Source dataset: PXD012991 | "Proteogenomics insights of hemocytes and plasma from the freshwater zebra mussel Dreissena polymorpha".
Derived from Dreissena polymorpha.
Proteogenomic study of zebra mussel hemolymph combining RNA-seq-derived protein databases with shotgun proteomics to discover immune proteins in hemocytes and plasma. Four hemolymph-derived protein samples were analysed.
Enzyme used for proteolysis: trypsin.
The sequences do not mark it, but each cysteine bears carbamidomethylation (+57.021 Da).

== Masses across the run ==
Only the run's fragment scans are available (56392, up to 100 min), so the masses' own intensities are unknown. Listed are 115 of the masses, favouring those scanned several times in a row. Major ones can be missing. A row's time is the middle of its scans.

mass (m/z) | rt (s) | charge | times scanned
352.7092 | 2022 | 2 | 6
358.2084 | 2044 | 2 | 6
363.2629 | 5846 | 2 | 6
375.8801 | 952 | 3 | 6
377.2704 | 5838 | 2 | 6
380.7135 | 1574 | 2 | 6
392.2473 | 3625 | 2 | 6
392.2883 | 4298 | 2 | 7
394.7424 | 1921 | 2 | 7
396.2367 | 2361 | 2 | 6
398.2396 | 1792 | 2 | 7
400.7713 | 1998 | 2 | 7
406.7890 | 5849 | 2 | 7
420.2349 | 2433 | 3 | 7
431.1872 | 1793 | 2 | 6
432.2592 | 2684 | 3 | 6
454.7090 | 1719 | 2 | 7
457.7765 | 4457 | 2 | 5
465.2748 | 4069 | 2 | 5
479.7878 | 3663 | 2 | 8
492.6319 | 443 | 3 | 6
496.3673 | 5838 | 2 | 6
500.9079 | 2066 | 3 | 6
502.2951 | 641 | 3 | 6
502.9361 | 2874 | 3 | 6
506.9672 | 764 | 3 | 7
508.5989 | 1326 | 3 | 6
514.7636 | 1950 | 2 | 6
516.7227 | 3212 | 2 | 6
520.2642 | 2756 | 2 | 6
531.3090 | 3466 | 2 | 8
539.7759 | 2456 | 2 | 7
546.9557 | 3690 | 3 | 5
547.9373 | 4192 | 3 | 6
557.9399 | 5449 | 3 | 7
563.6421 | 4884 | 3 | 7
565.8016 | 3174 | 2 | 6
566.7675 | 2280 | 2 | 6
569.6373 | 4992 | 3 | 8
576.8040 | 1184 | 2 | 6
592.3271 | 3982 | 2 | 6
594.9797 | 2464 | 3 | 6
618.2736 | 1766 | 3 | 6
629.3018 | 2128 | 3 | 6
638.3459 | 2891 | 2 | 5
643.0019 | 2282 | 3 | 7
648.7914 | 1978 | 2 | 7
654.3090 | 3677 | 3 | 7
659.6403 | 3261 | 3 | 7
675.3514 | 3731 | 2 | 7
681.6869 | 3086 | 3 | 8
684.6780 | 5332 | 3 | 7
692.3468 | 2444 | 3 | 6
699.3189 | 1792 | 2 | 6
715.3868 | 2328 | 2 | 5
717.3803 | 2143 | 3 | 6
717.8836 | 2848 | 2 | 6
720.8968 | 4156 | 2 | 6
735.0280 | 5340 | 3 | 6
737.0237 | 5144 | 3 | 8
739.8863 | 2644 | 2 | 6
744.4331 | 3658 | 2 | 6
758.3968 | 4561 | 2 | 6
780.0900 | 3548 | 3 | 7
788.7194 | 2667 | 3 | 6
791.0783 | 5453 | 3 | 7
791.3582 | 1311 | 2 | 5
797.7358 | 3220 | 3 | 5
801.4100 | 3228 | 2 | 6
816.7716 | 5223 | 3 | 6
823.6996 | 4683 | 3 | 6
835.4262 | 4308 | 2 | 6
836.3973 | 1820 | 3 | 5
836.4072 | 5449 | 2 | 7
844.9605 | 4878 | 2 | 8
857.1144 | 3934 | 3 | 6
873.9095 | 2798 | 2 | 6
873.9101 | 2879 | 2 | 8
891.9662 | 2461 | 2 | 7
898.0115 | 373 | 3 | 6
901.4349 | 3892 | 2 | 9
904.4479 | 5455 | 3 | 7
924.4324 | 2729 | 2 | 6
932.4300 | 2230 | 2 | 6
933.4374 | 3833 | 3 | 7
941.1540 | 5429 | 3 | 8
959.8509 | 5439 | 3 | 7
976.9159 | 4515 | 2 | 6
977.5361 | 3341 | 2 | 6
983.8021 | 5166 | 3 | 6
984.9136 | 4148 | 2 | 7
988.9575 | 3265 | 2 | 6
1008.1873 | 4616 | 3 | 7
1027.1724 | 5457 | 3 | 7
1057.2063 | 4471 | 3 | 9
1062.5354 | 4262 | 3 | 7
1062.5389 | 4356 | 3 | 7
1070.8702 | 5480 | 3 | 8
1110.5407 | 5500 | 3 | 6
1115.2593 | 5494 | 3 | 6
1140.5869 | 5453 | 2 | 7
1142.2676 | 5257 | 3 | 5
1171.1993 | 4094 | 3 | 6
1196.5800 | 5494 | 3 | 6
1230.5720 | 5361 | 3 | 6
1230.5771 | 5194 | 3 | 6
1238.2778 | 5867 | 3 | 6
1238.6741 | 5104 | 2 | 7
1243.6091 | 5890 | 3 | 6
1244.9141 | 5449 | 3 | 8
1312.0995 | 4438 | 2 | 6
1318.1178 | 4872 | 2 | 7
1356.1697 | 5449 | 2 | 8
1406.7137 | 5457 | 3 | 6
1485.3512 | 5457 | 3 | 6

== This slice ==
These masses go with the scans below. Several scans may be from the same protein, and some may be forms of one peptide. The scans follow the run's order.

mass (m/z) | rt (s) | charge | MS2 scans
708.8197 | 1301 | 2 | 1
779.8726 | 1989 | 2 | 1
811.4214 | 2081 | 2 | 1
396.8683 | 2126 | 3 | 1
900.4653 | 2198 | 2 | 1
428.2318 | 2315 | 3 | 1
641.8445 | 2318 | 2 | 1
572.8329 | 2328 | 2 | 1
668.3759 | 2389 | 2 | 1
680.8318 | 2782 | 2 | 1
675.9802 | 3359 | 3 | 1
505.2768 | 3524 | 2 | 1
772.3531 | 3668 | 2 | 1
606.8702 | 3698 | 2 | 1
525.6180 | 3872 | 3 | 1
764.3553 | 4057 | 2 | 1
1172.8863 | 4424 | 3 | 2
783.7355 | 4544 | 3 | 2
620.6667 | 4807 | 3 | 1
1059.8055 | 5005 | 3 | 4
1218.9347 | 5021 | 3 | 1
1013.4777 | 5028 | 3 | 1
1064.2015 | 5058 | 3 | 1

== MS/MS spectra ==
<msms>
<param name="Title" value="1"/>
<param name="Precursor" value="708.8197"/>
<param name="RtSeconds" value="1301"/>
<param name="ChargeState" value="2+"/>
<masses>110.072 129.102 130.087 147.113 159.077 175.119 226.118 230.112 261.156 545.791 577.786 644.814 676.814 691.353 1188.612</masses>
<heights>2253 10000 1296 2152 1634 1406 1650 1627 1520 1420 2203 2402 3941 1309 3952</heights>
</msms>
Match: none found

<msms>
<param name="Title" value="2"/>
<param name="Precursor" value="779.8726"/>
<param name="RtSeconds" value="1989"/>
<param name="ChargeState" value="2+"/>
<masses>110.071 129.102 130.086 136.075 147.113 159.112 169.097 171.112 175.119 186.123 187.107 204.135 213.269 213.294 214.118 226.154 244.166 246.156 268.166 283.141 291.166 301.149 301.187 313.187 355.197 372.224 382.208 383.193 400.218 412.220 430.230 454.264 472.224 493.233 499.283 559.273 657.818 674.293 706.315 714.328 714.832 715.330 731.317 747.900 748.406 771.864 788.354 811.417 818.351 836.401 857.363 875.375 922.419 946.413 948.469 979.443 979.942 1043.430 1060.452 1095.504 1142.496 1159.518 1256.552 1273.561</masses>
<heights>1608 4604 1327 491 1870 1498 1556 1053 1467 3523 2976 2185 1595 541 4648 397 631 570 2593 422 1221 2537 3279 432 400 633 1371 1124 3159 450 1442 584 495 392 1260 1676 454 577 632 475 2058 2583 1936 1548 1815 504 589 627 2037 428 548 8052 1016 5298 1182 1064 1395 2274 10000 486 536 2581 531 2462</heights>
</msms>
Match: VSVNVNAGSGDEEGPK
Reliability: high
Interpreted peaks:
147.113 → y1
244.166 → y2
301.187 → y3
430.230 → y4
559.273 → y5
674.293 → y6
731.317 → y7
818.351 → y8
875.375 → y9
946.413 → y10
1060.452 → y11
1159.518 → y12
1273.561 → y13
187.107 → b2
400.218 → b4
499.283 → b5
129.102 → y1-H2O
130.086 → y1-NH3
226.154 → y2-H2O
412.220 → y4-H2O
857.363 → y9-H2O
1043.430 → y11-NH3
1142.496 → y12-NH3
1256.552 → y13-NH3
169.097 → b2-H2O
268.166 → b3-H2O
382.208 → b4-H2O
383.193 → b4-NH3
159.112 → a2
372.224 → a4
186.123 → VN-CO internal
214.118 → VN internal
283.141 → SVN-H2O internal
301.149 → SVN internal
313.187 → VNV internal

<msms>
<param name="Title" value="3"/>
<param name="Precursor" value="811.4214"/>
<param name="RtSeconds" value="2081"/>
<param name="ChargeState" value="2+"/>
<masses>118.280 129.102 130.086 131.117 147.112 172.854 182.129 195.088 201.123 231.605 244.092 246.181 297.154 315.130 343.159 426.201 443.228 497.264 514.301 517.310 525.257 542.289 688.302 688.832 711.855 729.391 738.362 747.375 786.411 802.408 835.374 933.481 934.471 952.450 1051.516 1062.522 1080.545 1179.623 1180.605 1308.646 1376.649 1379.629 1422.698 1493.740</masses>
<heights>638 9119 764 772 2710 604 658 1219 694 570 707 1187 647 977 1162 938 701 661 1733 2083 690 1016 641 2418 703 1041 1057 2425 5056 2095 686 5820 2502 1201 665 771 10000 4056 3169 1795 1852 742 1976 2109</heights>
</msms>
Match: KANEVFFGPDRDVK
Reliability: high
Interpreted peaks:
147.112 → y1
246.181 → y2
517.310 → y4
729.391 → y6
786.411 → y7
933.481 → y8
1080.545 → y9
1179.623 → y10
1308.646 → y11
1422.698 → y12
711.855 → y12++
1493.740 → y13
747.375 → y13++
443.228 → b4
542.289 → b5
1376.649 → b12
688.832 → b12++
738.362 → b13++
129.102 → y1-H2O
130.086 → y1-NH3
1062.522 → y9-H2O
182.129 → b2-H2O
297.154 → b3-NH3
426.201 → b4-NH3
525.257 → b5-NH3
514.301 → a5
802.408 → prec-H2O++
244.092 → NE internal
315.130 → ANE internal
343.159 → NEV internal

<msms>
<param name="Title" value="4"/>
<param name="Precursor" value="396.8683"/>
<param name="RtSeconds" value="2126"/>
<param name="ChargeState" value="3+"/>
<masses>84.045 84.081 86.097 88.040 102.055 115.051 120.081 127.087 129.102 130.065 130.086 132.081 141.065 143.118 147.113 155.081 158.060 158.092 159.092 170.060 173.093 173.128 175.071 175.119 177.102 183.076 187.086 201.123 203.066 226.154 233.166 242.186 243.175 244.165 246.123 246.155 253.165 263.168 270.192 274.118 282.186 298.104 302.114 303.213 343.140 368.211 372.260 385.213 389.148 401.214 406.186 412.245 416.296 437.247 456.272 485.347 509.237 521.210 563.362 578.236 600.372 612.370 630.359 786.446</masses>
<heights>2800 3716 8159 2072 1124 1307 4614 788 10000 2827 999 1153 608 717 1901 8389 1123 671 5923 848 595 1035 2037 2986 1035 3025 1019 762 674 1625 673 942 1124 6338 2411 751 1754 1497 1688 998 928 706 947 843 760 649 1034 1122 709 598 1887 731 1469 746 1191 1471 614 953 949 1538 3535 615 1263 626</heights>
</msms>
Match: EADSWDLKPK
Reliability: high
Interpreted peaks:
147.113 → y1
244.165 → y2
372.260 → y3
485.347 → y4
243.175 → y4++
600.372 → y5
786.446 → y6
437.247 → y7++
129.102 → y1-H2O
130.086 → y1-NH3
226.154 → y2-H2O
385.213 → y6-NH3++
183.076 → b2-H2O
298.104 → b3-H2O
102.055 → a1
173.093 → a2
389.148 → DSW internal
84.045 → immonium E-H2O
84.081 → immonium K-NH3
86.097 → immonium L/I
88.040 → immonium D
159.092 → immonium W

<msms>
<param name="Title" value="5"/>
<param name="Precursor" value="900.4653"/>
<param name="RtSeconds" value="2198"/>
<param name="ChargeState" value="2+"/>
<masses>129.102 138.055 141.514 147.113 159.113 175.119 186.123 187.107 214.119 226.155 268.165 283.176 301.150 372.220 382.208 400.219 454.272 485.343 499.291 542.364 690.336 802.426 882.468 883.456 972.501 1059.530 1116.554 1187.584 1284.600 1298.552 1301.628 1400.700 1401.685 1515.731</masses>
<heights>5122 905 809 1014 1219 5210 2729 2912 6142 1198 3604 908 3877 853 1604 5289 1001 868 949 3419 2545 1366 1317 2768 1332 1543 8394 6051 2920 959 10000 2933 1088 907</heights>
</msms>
Compared with scan 2, the neutral mass is about 241.19 Da heavier. The peaks in common include that scan's b2, b4, b5 and y1. Shifted by that mass: that scan's y2 to 485.343 (y4 here), y3 to 542.364 (y5 here), y7 to 972.501 (y9 here), y8 to 1059.530 (y10 here), y9 to 1116.554 (y11 here).
Match: VSVNVNAGSGDEEGPKLK
Reliability: fairly high
Interpreted peaks:
147.113 → y1
485.343 → y4
542.364 → y5
972.501 → y9
1059.530 → y10
1116.554 → y11
1187.584 → y12
1301.628 → y13
1400.700 → y14
187.107 → b2
400.219 → b4
499.291 → b5
129.102 → y1-H2O
1284.600 → y13-NH3
268.165 → b3-H2O
382.208 → b4-H2O
1298.552 → b14-NH3
159.113 → a2
186.123 → VN-CO internal
214.119 → VN internal
226.155 → PK internal
283.176 → GPK internal
301.150 → SVN internal

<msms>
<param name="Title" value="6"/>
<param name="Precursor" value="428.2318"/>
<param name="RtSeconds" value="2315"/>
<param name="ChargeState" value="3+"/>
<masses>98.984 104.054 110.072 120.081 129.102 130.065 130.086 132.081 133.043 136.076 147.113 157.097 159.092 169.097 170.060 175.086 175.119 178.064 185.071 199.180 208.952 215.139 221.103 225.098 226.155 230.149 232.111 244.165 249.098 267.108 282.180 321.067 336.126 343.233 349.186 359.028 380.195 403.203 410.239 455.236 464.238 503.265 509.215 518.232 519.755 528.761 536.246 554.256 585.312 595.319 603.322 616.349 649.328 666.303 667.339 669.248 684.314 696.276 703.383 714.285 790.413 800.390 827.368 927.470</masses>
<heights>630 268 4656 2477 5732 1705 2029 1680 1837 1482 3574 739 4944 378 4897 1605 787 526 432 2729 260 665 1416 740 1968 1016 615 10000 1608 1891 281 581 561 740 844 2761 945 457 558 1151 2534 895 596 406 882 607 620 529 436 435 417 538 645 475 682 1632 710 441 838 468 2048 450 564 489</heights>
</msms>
Match: LLEHSSLCVPK
Reliability: high
Interpreted peaks:
147.113 → y1
244.165 → y2
343.233 → y3
503.265 → y4
616.349 → y5
703.383 → y6
790.413 → y7
927.470 → y8
464.238 → y8++
528.761 → y9++
667.339 → b6
129.102 → y1-H2O
130.086 → y1-NH3
226.155 → y2-H2O
455.236 → y8-H2O++
519.755 → y9-H2O++
649.328 → b6-H2O
199.180 → a2
380.195 → LEH internal
110.072 → immonium H
133.043 → immonium C(cam)

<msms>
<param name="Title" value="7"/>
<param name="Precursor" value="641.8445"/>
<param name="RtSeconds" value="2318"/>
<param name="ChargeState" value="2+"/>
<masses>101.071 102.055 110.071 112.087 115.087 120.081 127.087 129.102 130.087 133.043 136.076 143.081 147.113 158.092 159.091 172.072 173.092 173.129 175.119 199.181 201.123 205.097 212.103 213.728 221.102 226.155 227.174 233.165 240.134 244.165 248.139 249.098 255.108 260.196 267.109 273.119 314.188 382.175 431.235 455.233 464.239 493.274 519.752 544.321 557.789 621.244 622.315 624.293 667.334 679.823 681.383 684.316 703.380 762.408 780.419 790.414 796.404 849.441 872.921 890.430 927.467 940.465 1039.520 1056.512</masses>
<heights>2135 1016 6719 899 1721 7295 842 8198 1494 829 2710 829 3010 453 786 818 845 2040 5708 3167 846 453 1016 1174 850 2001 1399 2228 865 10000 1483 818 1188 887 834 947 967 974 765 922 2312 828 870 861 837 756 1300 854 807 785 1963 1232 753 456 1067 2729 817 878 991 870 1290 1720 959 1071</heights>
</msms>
The same neutral mass as scan 6, at another charge and at about the same time. Recurring here: scan 6's b6, y1, y2, y6, y7, y8 and y8++.
Match: LLEHSSLCVPK
Reliability: high
Interpreted peaks:
147.113 → y1
244.165 → y2
703.380 → y6
790.414 → y7
927.467 → y8
464.239 → y8++
1056.512 → y9
227.174 → b2
493.274 → b4
667.334 → b6
780.419 → b7
940.465 → b8
1039.520 → b9
129.102 → y1-H2O
130.087 → y1-NH3
226.155 → y2-H2O
455.233 → y8-H2O++
519.752 → y9-H2O++
762.408 → b7-H2O
199.181 → a2
102.055 → immonium E
110.071 → immonium H
133.043 → immonium C(cam)

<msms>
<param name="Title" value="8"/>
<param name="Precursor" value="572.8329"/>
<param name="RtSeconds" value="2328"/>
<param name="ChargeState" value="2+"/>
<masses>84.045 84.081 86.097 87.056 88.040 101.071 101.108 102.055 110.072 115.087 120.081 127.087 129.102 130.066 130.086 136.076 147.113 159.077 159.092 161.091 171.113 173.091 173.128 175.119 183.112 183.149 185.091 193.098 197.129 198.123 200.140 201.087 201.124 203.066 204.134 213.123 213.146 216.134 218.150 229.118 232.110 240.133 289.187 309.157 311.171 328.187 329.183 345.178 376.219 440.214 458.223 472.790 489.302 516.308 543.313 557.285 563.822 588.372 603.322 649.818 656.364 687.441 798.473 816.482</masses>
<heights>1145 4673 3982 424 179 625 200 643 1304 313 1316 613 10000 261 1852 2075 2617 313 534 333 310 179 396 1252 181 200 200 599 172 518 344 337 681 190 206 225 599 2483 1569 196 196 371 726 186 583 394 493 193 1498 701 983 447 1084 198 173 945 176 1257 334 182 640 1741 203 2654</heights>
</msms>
Match: [+42.0106]-ASKEVVLSAAK
Reliability: high
Interpreted peaks:
147.113 → y1
218.150 → y2
289.187 → y3
376.219 → y4
489.302 → y5
588.372 → y6
687.441 → y7
816.482 → y8
472.790 → y9++
516.308 → y10++
201.087 → b2
329.183 → b3
458.223 → b4
656.364 → b6
129.102 → y1-H2O
130.086 → y1-NH3
200.140 → y2-H2O
201.124 → y2-NH3
798.473 → y8-H2O
311.171 → b3-H2O
440.214 → b4-H2O
173.091 → a2
563.822 → prec-H2O++
159.077 → SA internal
198.123 → SK-H2O internal
216.134 → SK internal
229.118 → EV internal
328.187 → EVV internal
345.178 → SKE internal
84.045 → immonium E-H2O
84.081 → immonium K-NH3
86.097 → immonium L/I
101.108 → immonium K
102.055 → immonium E

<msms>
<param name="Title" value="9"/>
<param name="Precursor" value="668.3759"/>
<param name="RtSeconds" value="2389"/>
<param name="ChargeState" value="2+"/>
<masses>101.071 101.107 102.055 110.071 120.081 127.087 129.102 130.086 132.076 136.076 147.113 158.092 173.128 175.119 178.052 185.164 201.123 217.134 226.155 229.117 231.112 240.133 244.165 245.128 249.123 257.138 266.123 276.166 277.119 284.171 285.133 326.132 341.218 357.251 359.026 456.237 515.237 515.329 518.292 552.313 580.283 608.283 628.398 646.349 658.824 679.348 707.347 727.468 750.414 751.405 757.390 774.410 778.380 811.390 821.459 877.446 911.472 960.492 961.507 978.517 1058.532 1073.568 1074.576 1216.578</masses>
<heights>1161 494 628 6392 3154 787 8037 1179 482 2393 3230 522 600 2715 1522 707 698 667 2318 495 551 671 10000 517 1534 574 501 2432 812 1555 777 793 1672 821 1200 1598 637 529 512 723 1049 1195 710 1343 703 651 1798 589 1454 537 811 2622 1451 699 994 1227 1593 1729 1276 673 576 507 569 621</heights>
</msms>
Match: IDQNHVAVTLPK isolated at M+1
Reliability: high
Interpreted peaks:
147.113 → y1
244.165 → y2
357.251 → y3
628.398 → y6
727.468 → y7
229.117 → b2
608.283 → b5
707.347 → b6
778.380 → b7
877.446 → b8
978.517 → b9
129.102 → y1-H2O
130.086 → y1-NH3
226.155 → y2-H2O
960.492 → b9-H2O
1073.568 → b10-H2O
1074.576 → b10-NH3
201.123 → a2
580.283 → a5
679.348 → a6
101.071 → immonium Q
101.107 → immonium K
110.071 → immonium H

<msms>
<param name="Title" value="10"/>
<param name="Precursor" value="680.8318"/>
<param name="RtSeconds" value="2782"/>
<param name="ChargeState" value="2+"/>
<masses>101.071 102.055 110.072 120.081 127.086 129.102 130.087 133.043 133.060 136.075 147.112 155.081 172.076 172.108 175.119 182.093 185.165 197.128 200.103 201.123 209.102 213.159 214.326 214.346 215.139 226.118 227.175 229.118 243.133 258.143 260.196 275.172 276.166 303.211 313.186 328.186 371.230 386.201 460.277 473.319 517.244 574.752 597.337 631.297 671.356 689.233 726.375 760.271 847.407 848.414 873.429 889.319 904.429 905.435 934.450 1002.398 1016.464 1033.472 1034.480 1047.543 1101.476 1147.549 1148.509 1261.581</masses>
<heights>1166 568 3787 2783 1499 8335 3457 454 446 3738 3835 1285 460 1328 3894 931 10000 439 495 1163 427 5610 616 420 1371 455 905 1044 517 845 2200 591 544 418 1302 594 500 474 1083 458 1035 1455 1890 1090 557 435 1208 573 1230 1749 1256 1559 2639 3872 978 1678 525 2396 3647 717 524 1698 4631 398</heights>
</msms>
Match: VLDCFEHAELK
Reliability: high
Interpreted peaks:
147.112 → y1
260.196 → y2
460.277 → y4
597.337 → y5
726.375 → y6
1033.472 → y8
517.244 → y8++
1148.509 → y9
574.752 → y9++
1261.581 → y10
631.297 → y10++
213.159 → b2
328.186 → b3
1101.476 → b9
129.102 → y1-H2O
130.087 → y1-NH3
371.230 → y3-H2O
1016.464 → y8-NH3
185.165 → a2
201.123 → LD-CO internal
209.102 → HA internal
215.139 → EL-CO internal
229.118 → LD internal
243.133 → EL internal
102.055 → immonium E
110.072 → immonium H
120.081 → immonium F
133.043 → immonium C(cam)

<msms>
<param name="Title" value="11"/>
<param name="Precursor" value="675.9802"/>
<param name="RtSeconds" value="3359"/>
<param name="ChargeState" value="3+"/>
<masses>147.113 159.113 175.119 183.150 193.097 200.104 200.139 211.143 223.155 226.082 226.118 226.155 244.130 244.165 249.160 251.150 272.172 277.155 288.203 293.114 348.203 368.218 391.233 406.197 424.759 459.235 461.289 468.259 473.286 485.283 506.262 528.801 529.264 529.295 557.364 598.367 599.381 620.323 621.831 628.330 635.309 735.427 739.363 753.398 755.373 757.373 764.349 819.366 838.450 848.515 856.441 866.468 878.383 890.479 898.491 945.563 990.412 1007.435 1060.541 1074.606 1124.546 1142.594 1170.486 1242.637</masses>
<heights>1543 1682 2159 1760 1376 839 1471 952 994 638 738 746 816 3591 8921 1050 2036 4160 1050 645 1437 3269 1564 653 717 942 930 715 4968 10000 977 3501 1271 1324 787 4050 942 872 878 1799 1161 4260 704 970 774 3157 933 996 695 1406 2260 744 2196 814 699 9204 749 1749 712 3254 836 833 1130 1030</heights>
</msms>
Match: KDEGVVEVYENEEDFPK
Reliability: high
Interpreted peaks:
147.113 → y1
244.165 → y2
391.233 → y3
506.262 → y4
635.309 → y5
764.349 → y6
878.383 → y7
1007.435 → y8
1170.486 → y9
244.130 → b2
529.264 → b5
628.330 → b6
757.373 → b7
856.441 → b8
226.155 → y2-H2O
990.412 → y8-NH3
226.118 → b2-H2O
739.363 → b7-H2O

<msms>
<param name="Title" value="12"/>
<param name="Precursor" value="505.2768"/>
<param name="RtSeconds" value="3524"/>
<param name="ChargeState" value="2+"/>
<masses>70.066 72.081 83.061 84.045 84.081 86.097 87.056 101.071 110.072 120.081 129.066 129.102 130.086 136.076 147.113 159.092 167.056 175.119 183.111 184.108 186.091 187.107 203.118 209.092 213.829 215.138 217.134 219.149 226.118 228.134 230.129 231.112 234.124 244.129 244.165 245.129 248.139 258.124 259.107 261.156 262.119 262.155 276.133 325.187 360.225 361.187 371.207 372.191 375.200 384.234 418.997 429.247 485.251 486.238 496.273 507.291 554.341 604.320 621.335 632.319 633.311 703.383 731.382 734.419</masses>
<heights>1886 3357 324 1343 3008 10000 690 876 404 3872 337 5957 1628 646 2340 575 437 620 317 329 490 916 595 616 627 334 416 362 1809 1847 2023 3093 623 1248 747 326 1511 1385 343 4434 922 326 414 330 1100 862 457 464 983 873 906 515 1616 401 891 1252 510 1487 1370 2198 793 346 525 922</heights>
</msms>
Match: QFLNFVNK
Reliability: high
Interpreted peaks:
147.113 → y1
261.156 → y2
360.225 → y3
507.291 → y4
621.335 → y5
734.419 → y6
276.133 → b2
129.102 → y1-H2O
130.086 → y1-NH3
244.129 → y2-NH3
258.124 → b2-H2O
259.107 → b2-NH3
371.207 → b3-H2O
372.191 → b3-NH3
485.251 → b4-H2O
486.238 → b4-NH3
632.319 → b5-H2O
731.382 → b6-H2O
101.071 → a1
248.139 → a2
496.273 → prec-H2O++
228.134 → LN internal
234.124 → NF-CO internal
262.119 → NF internal
361.187 → NFV internal
375.200 → FLN internal
72.081 → immonium V
84.045 → immonium Q-NH3
84.081 → immonium K-NH3
86.097 → immonium L/I
87.056 → immonium N
120.081 → immonium F

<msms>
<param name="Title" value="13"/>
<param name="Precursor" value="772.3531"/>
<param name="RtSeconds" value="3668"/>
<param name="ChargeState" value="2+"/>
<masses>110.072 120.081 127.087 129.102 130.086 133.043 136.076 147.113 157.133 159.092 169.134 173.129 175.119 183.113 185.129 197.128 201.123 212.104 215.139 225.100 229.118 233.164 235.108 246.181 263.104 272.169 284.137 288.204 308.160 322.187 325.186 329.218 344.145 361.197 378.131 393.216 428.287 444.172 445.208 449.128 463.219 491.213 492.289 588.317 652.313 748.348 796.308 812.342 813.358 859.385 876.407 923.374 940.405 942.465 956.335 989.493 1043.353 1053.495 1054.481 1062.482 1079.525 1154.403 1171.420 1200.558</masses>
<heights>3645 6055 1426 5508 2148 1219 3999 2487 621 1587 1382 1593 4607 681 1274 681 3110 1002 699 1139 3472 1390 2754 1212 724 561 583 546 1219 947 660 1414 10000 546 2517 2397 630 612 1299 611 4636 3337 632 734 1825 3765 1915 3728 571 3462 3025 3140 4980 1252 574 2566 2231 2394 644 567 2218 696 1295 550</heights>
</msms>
Match: LDDFIQCCVM[+15.9949]VK
Reliability: high
Interpreted peaks:
147.113 → y1
246.181 → y2
393.216 → y3
492.289 → y4
652.313 → y5
812.342 → y6
940.405 → y7
1053.495 → y8
1200.558 → y9
229.118 → b2
344.145 → b3
491.213 → b4
129.102 → y1-H2O
130.086 → y1-NH3
329.218 → y3-CH4SO
428.287 → y4-CH4SO
588.317 → y5-CH4SO
748.348 → y6-CH4SO
876.407 → y7-CH4SO
923.374 → y7-NH3
989.493 → y8-CH4SO
201.123 → a2
463.219 → a4
378.131 → DDF internal
449.128 → QCC internal
120.081 → immonium F
133.043 → immonium C(cam)

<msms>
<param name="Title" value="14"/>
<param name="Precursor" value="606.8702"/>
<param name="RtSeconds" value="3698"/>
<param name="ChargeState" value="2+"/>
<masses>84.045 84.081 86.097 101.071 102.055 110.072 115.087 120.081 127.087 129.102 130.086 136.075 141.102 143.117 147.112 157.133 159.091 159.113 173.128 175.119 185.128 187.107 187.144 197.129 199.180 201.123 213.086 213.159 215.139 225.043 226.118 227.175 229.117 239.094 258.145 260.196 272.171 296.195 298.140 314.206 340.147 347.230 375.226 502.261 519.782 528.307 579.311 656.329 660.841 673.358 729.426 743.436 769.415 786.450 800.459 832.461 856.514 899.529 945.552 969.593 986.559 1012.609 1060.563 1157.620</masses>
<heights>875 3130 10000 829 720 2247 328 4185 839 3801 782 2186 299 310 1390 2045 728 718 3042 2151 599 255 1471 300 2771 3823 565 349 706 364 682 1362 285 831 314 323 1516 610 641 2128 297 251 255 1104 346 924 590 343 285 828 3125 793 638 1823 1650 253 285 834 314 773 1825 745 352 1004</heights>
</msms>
Match: SILILK[+43.0058]TEPR
Reliability: fairly high
Interpreted peaks:
175.119 → y1
272.171 → y2
502.261 → y4
673.358 → y5
786.450 → y6
899.529 → y7
1012.609 → y8
201.123 → b2
314.206 → b3
656.329 → y5-NH3
769.415 → y6-NH3
296.195 → b3-H2O
173.128 → a2
84.045 → immonium E-H2O
86.097 → immonium L/I
102.055 → immonium E

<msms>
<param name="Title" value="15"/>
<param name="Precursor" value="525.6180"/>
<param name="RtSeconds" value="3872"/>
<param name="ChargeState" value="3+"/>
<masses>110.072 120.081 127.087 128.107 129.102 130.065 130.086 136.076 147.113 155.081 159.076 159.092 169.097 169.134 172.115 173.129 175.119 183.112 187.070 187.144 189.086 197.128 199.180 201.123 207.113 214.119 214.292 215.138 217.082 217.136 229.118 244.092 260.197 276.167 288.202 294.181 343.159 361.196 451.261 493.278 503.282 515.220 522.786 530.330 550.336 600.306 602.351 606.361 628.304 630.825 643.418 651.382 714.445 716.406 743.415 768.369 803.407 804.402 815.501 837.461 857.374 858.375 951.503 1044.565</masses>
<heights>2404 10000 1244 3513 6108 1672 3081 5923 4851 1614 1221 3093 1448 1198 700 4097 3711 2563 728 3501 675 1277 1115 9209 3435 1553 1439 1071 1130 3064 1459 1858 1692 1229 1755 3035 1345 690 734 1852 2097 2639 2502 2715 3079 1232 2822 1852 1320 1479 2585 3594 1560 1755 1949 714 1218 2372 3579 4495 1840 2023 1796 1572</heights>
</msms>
Match: VTLSEGPFHIAQFK isolated at M+1
Reliability: high
Interpreted peaks:
147.113 → y1
294.181 → y2
493.278 → y4
606.361 → y5
743.415 → y6
1044.565 → y9
522.786 → y9++
630.825 → y11++
201.123 → b2
129.102 → y1-H2O
130.086 → y1-NH3
183.112 → b2-H2O
173.129 → a2
110.072 → immonium H
120.081 → immonium F

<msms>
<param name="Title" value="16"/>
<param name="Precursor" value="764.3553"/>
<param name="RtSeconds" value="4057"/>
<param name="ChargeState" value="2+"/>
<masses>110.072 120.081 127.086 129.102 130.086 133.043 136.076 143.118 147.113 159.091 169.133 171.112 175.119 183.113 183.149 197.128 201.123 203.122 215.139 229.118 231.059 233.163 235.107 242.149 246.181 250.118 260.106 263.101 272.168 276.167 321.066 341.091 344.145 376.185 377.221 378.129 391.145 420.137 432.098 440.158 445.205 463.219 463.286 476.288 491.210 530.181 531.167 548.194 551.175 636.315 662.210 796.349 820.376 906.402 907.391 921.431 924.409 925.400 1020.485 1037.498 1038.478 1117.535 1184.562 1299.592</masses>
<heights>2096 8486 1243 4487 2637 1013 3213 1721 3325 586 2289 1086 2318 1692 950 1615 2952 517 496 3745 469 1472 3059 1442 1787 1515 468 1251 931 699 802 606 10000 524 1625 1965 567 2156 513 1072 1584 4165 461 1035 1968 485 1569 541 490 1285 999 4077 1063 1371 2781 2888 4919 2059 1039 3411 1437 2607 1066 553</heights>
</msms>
Against scan 13, this peptide measures about 16.00 Da lighter. The peaks in common include that scan's b2, b3, b4, y1 and y2. Shifted by that mass: scan 13's y3 to 377.221, y4 to 476.288, y5 to 636.315, y6 to 796.349, y7 to 924.409.
Match: LDDFIQCCVMVK
Reliability: high
Interpreted peaks:
147.113 → y1
246.181 → y2
377.221 → y3
476.288 → y4
636.315 → y5
796.349 → y6
924.409 → y7
1037.498 → y8
1184.562 → y9
1299.592 → y10
229.118 → b2
344.145 → b3
491.210 → b4
129.102 → y1-H2O
130.086 → y1-NH3
907.391 → y7-NH3
201.123 → a2
463.219 → a4
231.059 → DD internal
235.107 → DF-CO internal
242.149 → IQ internal
260.106 → CV internal
263.101 → DF internal
321.066 → CC internal
376.185 → DFI internal
378.129 → DDF internal
391.145 → CVM internal
420.137 → CCV internal
548.194 → QCCV internal
551.175 → CCVM internal
120.081 → immonium F
133.043 → immonium C(cam)

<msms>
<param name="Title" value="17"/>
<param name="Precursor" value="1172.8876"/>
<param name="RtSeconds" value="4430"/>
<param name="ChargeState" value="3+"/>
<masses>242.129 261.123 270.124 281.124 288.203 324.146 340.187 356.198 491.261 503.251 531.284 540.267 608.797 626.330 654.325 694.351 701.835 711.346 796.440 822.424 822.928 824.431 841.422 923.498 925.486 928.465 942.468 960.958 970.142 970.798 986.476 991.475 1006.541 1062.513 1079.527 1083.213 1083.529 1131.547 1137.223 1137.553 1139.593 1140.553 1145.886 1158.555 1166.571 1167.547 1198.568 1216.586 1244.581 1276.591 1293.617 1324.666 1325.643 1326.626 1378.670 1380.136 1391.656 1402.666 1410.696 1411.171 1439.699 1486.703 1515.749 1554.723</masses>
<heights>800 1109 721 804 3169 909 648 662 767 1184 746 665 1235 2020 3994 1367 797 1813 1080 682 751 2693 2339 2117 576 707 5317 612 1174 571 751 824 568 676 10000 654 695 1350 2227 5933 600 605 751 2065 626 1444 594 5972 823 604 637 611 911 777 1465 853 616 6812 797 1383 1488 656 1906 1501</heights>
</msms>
Match: unassigned

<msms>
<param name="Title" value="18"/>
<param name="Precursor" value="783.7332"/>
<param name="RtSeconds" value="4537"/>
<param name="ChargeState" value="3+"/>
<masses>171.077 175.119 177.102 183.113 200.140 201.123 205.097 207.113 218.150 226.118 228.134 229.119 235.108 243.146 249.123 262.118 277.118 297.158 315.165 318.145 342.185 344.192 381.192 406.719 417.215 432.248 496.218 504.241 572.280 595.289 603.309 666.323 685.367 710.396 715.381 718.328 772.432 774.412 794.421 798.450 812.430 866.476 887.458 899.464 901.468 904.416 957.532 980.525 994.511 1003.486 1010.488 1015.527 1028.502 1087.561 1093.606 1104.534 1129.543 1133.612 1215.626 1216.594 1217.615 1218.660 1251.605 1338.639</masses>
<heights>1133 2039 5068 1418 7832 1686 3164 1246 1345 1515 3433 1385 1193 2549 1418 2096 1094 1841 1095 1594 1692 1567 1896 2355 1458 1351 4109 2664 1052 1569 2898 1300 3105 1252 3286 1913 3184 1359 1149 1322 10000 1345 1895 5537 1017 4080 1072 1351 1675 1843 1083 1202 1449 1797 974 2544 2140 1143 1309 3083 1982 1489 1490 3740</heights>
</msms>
Match: NKTPMLLTSFSTESPPWDVAK
Reliability: high
Interpreted peaks:
218.150 → y2
432.248 → y4
715.381 → y6
812.430 → y7
406.719 → y7++
899.464 → y8
1028.502 → y9
1129.543 → y10
1216.594 → y11
1003.486 → y18++
243.146 → b2
344.192 → b3
572.280 → b5
685.367 → b6
798.450 → b7
1133.612 → b10
200.140 → y2-H2O
201.123 → y2-NH3
794.421 → y7-H2O
1010.488 → y9-H2O
994.511 → y18-H2O++
226.118 → b2-NH3
342.185 → PML internal
381.192 → PPW internal
496.218 → PPWD internal
595.289 → PPWDV internal
666.323 → PPWDVA internal

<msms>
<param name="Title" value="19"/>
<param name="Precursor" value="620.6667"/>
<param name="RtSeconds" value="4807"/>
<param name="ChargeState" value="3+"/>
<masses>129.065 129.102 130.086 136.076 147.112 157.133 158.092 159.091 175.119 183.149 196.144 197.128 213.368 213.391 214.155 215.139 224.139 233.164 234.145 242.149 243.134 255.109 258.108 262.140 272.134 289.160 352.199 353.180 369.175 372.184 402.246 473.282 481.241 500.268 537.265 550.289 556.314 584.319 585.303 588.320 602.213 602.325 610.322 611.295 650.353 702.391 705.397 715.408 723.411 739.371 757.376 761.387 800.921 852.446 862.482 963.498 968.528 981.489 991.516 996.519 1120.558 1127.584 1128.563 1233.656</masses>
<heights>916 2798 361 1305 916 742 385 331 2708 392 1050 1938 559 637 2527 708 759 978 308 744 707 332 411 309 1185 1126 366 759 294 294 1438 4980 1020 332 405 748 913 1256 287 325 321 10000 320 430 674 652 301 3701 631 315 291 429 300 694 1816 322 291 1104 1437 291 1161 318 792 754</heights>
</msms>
Match: QIQEKLEEFIEALNR
Reliability: high
Interpreted peaks:
175.119 → y1
289.160 → y2
402.246 → y3
473.282 → y4
602.325 → y5
715.408 → y6
862.482 → y7
991.516 → y8
1120.558 → y9
1233.656 → y10
242.149 → b2
158.092 → y1-NH3
272.134 → y2-NH3
584.319 → y5-H2O
585.303 → y5-NH3
800.921 → y13-H2O++
224.139 → b2-H2O
352.199 → b3-H2O
353.180 → b3-NH3
481.241 → b4-H2O
610.322 → b5-NH3
723.411 → b6-NH3
852.446 → b7-NH3
981.489 → b8-NH3
1127.584 → b9-H2O
1128.563 → b9-NH3
214.155 → a2
215.139 → LE-CO internal
243.134 → LE internal
258.108 → QE internal
500.268 → EKLE internal

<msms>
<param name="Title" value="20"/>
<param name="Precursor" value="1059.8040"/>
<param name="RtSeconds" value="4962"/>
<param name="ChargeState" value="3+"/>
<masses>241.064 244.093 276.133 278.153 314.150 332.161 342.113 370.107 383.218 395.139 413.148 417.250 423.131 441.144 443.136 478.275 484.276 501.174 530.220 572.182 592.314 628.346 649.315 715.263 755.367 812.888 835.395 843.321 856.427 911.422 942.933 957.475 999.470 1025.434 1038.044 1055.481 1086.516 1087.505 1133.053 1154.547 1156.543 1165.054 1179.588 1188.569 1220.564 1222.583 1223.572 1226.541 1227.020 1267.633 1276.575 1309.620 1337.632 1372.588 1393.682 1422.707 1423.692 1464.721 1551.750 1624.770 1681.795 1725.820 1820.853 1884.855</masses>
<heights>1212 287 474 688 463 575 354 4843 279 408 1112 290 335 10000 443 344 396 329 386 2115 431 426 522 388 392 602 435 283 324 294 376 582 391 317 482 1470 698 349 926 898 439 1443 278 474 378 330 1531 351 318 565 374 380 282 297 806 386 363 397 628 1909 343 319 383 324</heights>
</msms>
Match: unassigned

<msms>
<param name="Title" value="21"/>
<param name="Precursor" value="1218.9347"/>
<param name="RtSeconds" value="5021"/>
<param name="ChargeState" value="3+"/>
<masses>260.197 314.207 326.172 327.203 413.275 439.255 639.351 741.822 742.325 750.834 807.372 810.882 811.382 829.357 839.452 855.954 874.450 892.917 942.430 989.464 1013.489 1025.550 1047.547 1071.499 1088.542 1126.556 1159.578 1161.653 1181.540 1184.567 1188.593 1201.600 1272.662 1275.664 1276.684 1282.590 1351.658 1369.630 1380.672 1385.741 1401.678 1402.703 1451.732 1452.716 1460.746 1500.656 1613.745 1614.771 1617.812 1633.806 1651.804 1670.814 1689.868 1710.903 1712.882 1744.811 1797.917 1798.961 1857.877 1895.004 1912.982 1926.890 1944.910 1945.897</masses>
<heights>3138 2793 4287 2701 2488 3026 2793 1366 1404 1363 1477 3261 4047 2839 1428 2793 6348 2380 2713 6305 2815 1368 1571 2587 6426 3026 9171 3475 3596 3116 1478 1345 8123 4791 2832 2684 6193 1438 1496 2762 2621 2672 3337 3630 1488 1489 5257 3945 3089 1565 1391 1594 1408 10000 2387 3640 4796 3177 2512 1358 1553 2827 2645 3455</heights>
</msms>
Match: TLQDSEPCHITSMLMLSPDLLLAVDHENYAIK
Reliability: fairly high
Interpreted peaks:
260.197 → y2
874.450 → y7
989.464 → y8
1088.542 → y9
1159.578 → y10
1272.662 → y11
1385.741 → y12
1710.903 → y15
855.954 → y15++
1797.917 → y16
1181.540 → b10
1282.590 → b11
1369.630 → b12
1500.656 → b13
750.834 → b13++
1613.745 → b14
807.372 → b14++
1857.877 → b16
1944.910 → b17
314.207 → y3-NH3
1071.499 → y9-NH3
326.172 → b3-NH3
741.822 → b13-H2O++
742.325 → b13-NH3++
1926.890 → b17-H2O
439.255 → PDLL internal

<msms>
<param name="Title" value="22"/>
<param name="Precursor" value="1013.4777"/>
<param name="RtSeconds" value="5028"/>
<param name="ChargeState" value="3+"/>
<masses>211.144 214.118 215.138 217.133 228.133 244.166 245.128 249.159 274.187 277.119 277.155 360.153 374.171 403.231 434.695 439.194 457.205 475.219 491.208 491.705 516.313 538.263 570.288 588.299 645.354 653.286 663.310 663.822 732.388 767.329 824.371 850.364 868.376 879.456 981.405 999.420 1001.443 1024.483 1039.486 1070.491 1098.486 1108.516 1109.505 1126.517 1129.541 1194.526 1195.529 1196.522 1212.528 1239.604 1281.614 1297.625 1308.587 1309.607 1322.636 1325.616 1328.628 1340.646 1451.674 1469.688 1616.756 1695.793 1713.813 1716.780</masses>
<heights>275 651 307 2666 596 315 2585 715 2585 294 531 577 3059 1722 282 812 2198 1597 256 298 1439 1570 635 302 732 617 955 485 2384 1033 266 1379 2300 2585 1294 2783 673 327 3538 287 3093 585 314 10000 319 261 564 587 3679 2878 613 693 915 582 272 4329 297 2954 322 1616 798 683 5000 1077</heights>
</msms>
Match: TAEHVDNTMVNLPFETLSCFSEIEVR
Reliability: high
Interpreted peaks:
274.187 → y2
403.231 → y3
516.313 → y4
645.354 → y5
732.388 → y6
879.456 → y7
1039.486 → y8
1126.517 → y9
1239.604 → y10
1340.646 → y11
1469.688 → y12
1616.756 → y13
1713.813 → y14
439.194 → b4
538.263 → b5
653.286 → b6
767.329 → b7
868.376 → b8
434.695 → b8++
999.420 → b9
1098.486 → b10
1212.528 → b11
1325.616 → b12
663.310 → b12++
1108.516 → y9-H2O
1322.636 → y11-H2O
1451.674 → y12-H2O
1695.793 → y14-H2O
850.364 → b8-H2O
981.405 → b9-H2O
491.208 → b9-H2O++
491.705 → b9-NH3++
1194.526 → b11-H2O
1308.587 → b12-NH3
1309.607 → b23-H2O++
1070.491 → a10
1297.625 → a12
211.144 → LP internal
214.118 → VN internal
215.138 → TL internal
217.133 → PF-CO internal
228.133 → NL internal
245.128 → PF internal
277.119 → FE internal
374.171 → PFE internal
475.219 → PFET internal
588.299 → PFETL internal

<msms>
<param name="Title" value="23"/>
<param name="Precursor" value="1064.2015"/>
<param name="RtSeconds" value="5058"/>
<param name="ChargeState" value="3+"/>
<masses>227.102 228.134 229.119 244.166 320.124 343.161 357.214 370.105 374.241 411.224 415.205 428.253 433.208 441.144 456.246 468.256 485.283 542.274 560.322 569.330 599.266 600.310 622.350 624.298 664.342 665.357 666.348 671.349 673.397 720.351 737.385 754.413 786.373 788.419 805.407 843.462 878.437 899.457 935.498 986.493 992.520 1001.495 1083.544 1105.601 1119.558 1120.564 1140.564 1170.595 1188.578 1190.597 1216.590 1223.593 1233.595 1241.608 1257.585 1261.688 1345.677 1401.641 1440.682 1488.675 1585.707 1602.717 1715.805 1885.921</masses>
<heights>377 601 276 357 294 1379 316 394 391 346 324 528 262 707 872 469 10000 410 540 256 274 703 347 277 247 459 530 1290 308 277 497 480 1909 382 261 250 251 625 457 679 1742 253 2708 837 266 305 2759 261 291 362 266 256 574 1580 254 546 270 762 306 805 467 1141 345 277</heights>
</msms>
Match: LDNLLNAYTSTVGLINSCTGPSLDADPNVR
Reliability: fairly high
Interpreted peaks:
485.283 → y4
600.310 → y5
671.349 → y6
786.373 → y7
899.457 → y8
986.493 → y9
1083.544 → y10
542.274 → y10++
1140.564 → y11
1241.608 → y12
1401.641 → y13
1488.675 → y14
1602.717 → y15
1715.805 → y16
1885.921 → y18
229.119 → b2
343.161 → b3
456.246 → b4
569.330 → b5
754.413 → b7
468.256 → y4-NH3
1223.593 → y12-H2O
1585.707 → y15-NH3
665.357 → b6-H2O
666.348 → b6-NH3
737.385 → b7-NH3
1001.495 → b9-NH3
1188.578 → b11-H2O
1345.677 → b13-NH3
428.253 → a4
228.134 → NL internal
599.266 → PSLDAD internal

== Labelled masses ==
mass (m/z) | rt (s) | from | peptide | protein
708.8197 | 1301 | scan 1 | unassigned | -
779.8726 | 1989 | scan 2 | VSVNVNAGSGDEEGPK | Uncharacterized protein (A0A9D4KM63)
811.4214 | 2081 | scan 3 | KANEVFFGPDRDVK | Uncharacterized protein (A0A9D4HYY8)
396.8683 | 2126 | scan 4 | EADSWDLKPK | Aspartyl aminopeptidase (A0A9D3YJQ0)
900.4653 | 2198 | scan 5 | VSVNVNAGSGDEEGPKLK | Uncharacterized protein (A0A9D4KM63)
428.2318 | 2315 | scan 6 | LLEHSSLCVPK | NAD-dependent epimerase/dehydratase domain-containing protein (A0A9D4MLH6)
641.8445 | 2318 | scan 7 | LLEHSSLCVPK | NAD-dependent epimerase/dehydratase domain-containing protein (A0A9D4MLH6)
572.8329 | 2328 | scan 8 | [+42.0106]-ASKEVVLSAAK | Aspartyl aminopeptidase (A0A9D3YJQ0)
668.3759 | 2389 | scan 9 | IDQNHVAVTLPK isolated at M+1 | Uncharacterized protein (A0A9D4KM63)
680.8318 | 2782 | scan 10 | VLDCFEHAELK | Uncharacterized protein (A0A9D4KM63)
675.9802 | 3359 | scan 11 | KDEGVVEVYENEEDFPK | Uncharacterized protein (A0A9D4HYY8)
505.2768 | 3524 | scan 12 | QFLNFVNK | Aspartyl aminopeptidase (A0A9D3YJQ0)
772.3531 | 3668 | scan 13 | LDDFIQCCVM[+15.9949]VK | EF-hand domain-containing protein (A0A9D4BVA5)
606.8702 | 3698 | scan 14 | SILILK[+43.0058]TEPR | Uncharacterized protein (A0A9D4KM63)
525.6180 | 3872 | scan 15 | VTLSEGPFHIAQFK isolated at M+1 | Dynamin-like GTPase OPA1, mitochondrial (A0A9D4H466)
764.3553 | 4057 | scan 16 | LDDFIQCCVMVK | EF-hand domain-containing protein (A0A9D4BVA5)
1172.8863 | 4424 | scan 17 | unassigned | -
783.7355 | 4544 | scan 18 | NKTPMLLTSFSTESPPWDVAK | Uncharacterized protein (A0A9D4KM63)
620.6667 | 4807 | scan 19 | QIQEKLEEFIEALNR | Dynamin-like GTPase OPA1, mitochondrial (A0A9D4H466)
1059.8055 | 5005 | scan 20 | unassigned | -
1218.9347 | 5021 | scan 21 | TLQDSEPCHITSMLMLSPDLLLAVDHENYAIK | Uncharacterized protein (A0A9D4KM63)
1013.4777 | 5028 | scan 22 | TAEHVDNTMVNLPFETLSCFSEIEVR | Uncharacterized protein (A0A9D4KM63)
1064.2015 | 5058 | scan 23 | LDNLLNAYTSTVGLINSCTGPSLDADPNVR | Aspartyl aminopeptidase (A0A9D3YJQ0)

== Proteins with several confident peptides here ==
- Scans 2, 5, 9, 10, 14, 18, 21 and 22: 8 peptides of Uncharacterized protein (DPMN_115292, A0A9D4KM63). These scans cover residues 18-75, 82-114, 117-126 and 210-238 of its 319 residues.
- Scans 3 and 11: 2 peptides of Uncharacterized protein (DPMN_044579, A0A9D4HYY8). These scans cover residues 34-50 and 67-80 of its 169 residues.
- Scans 4, 8, 12 and 23: 4 peptides of Aspartyl aminopeptidase (DPMN_074403, A0A9D3YJQ0). These scans cover residues 2-20, 45-54 and 261-290 of its 470 residues.
- Scans 15 and 19: 2 peptides of Dynamin-like GTPase OPA1, mitochondrial (DPMN_131210, A0A9D4H466). These scans cover residues 391-404 and 1008-1022 of its 1024 residues.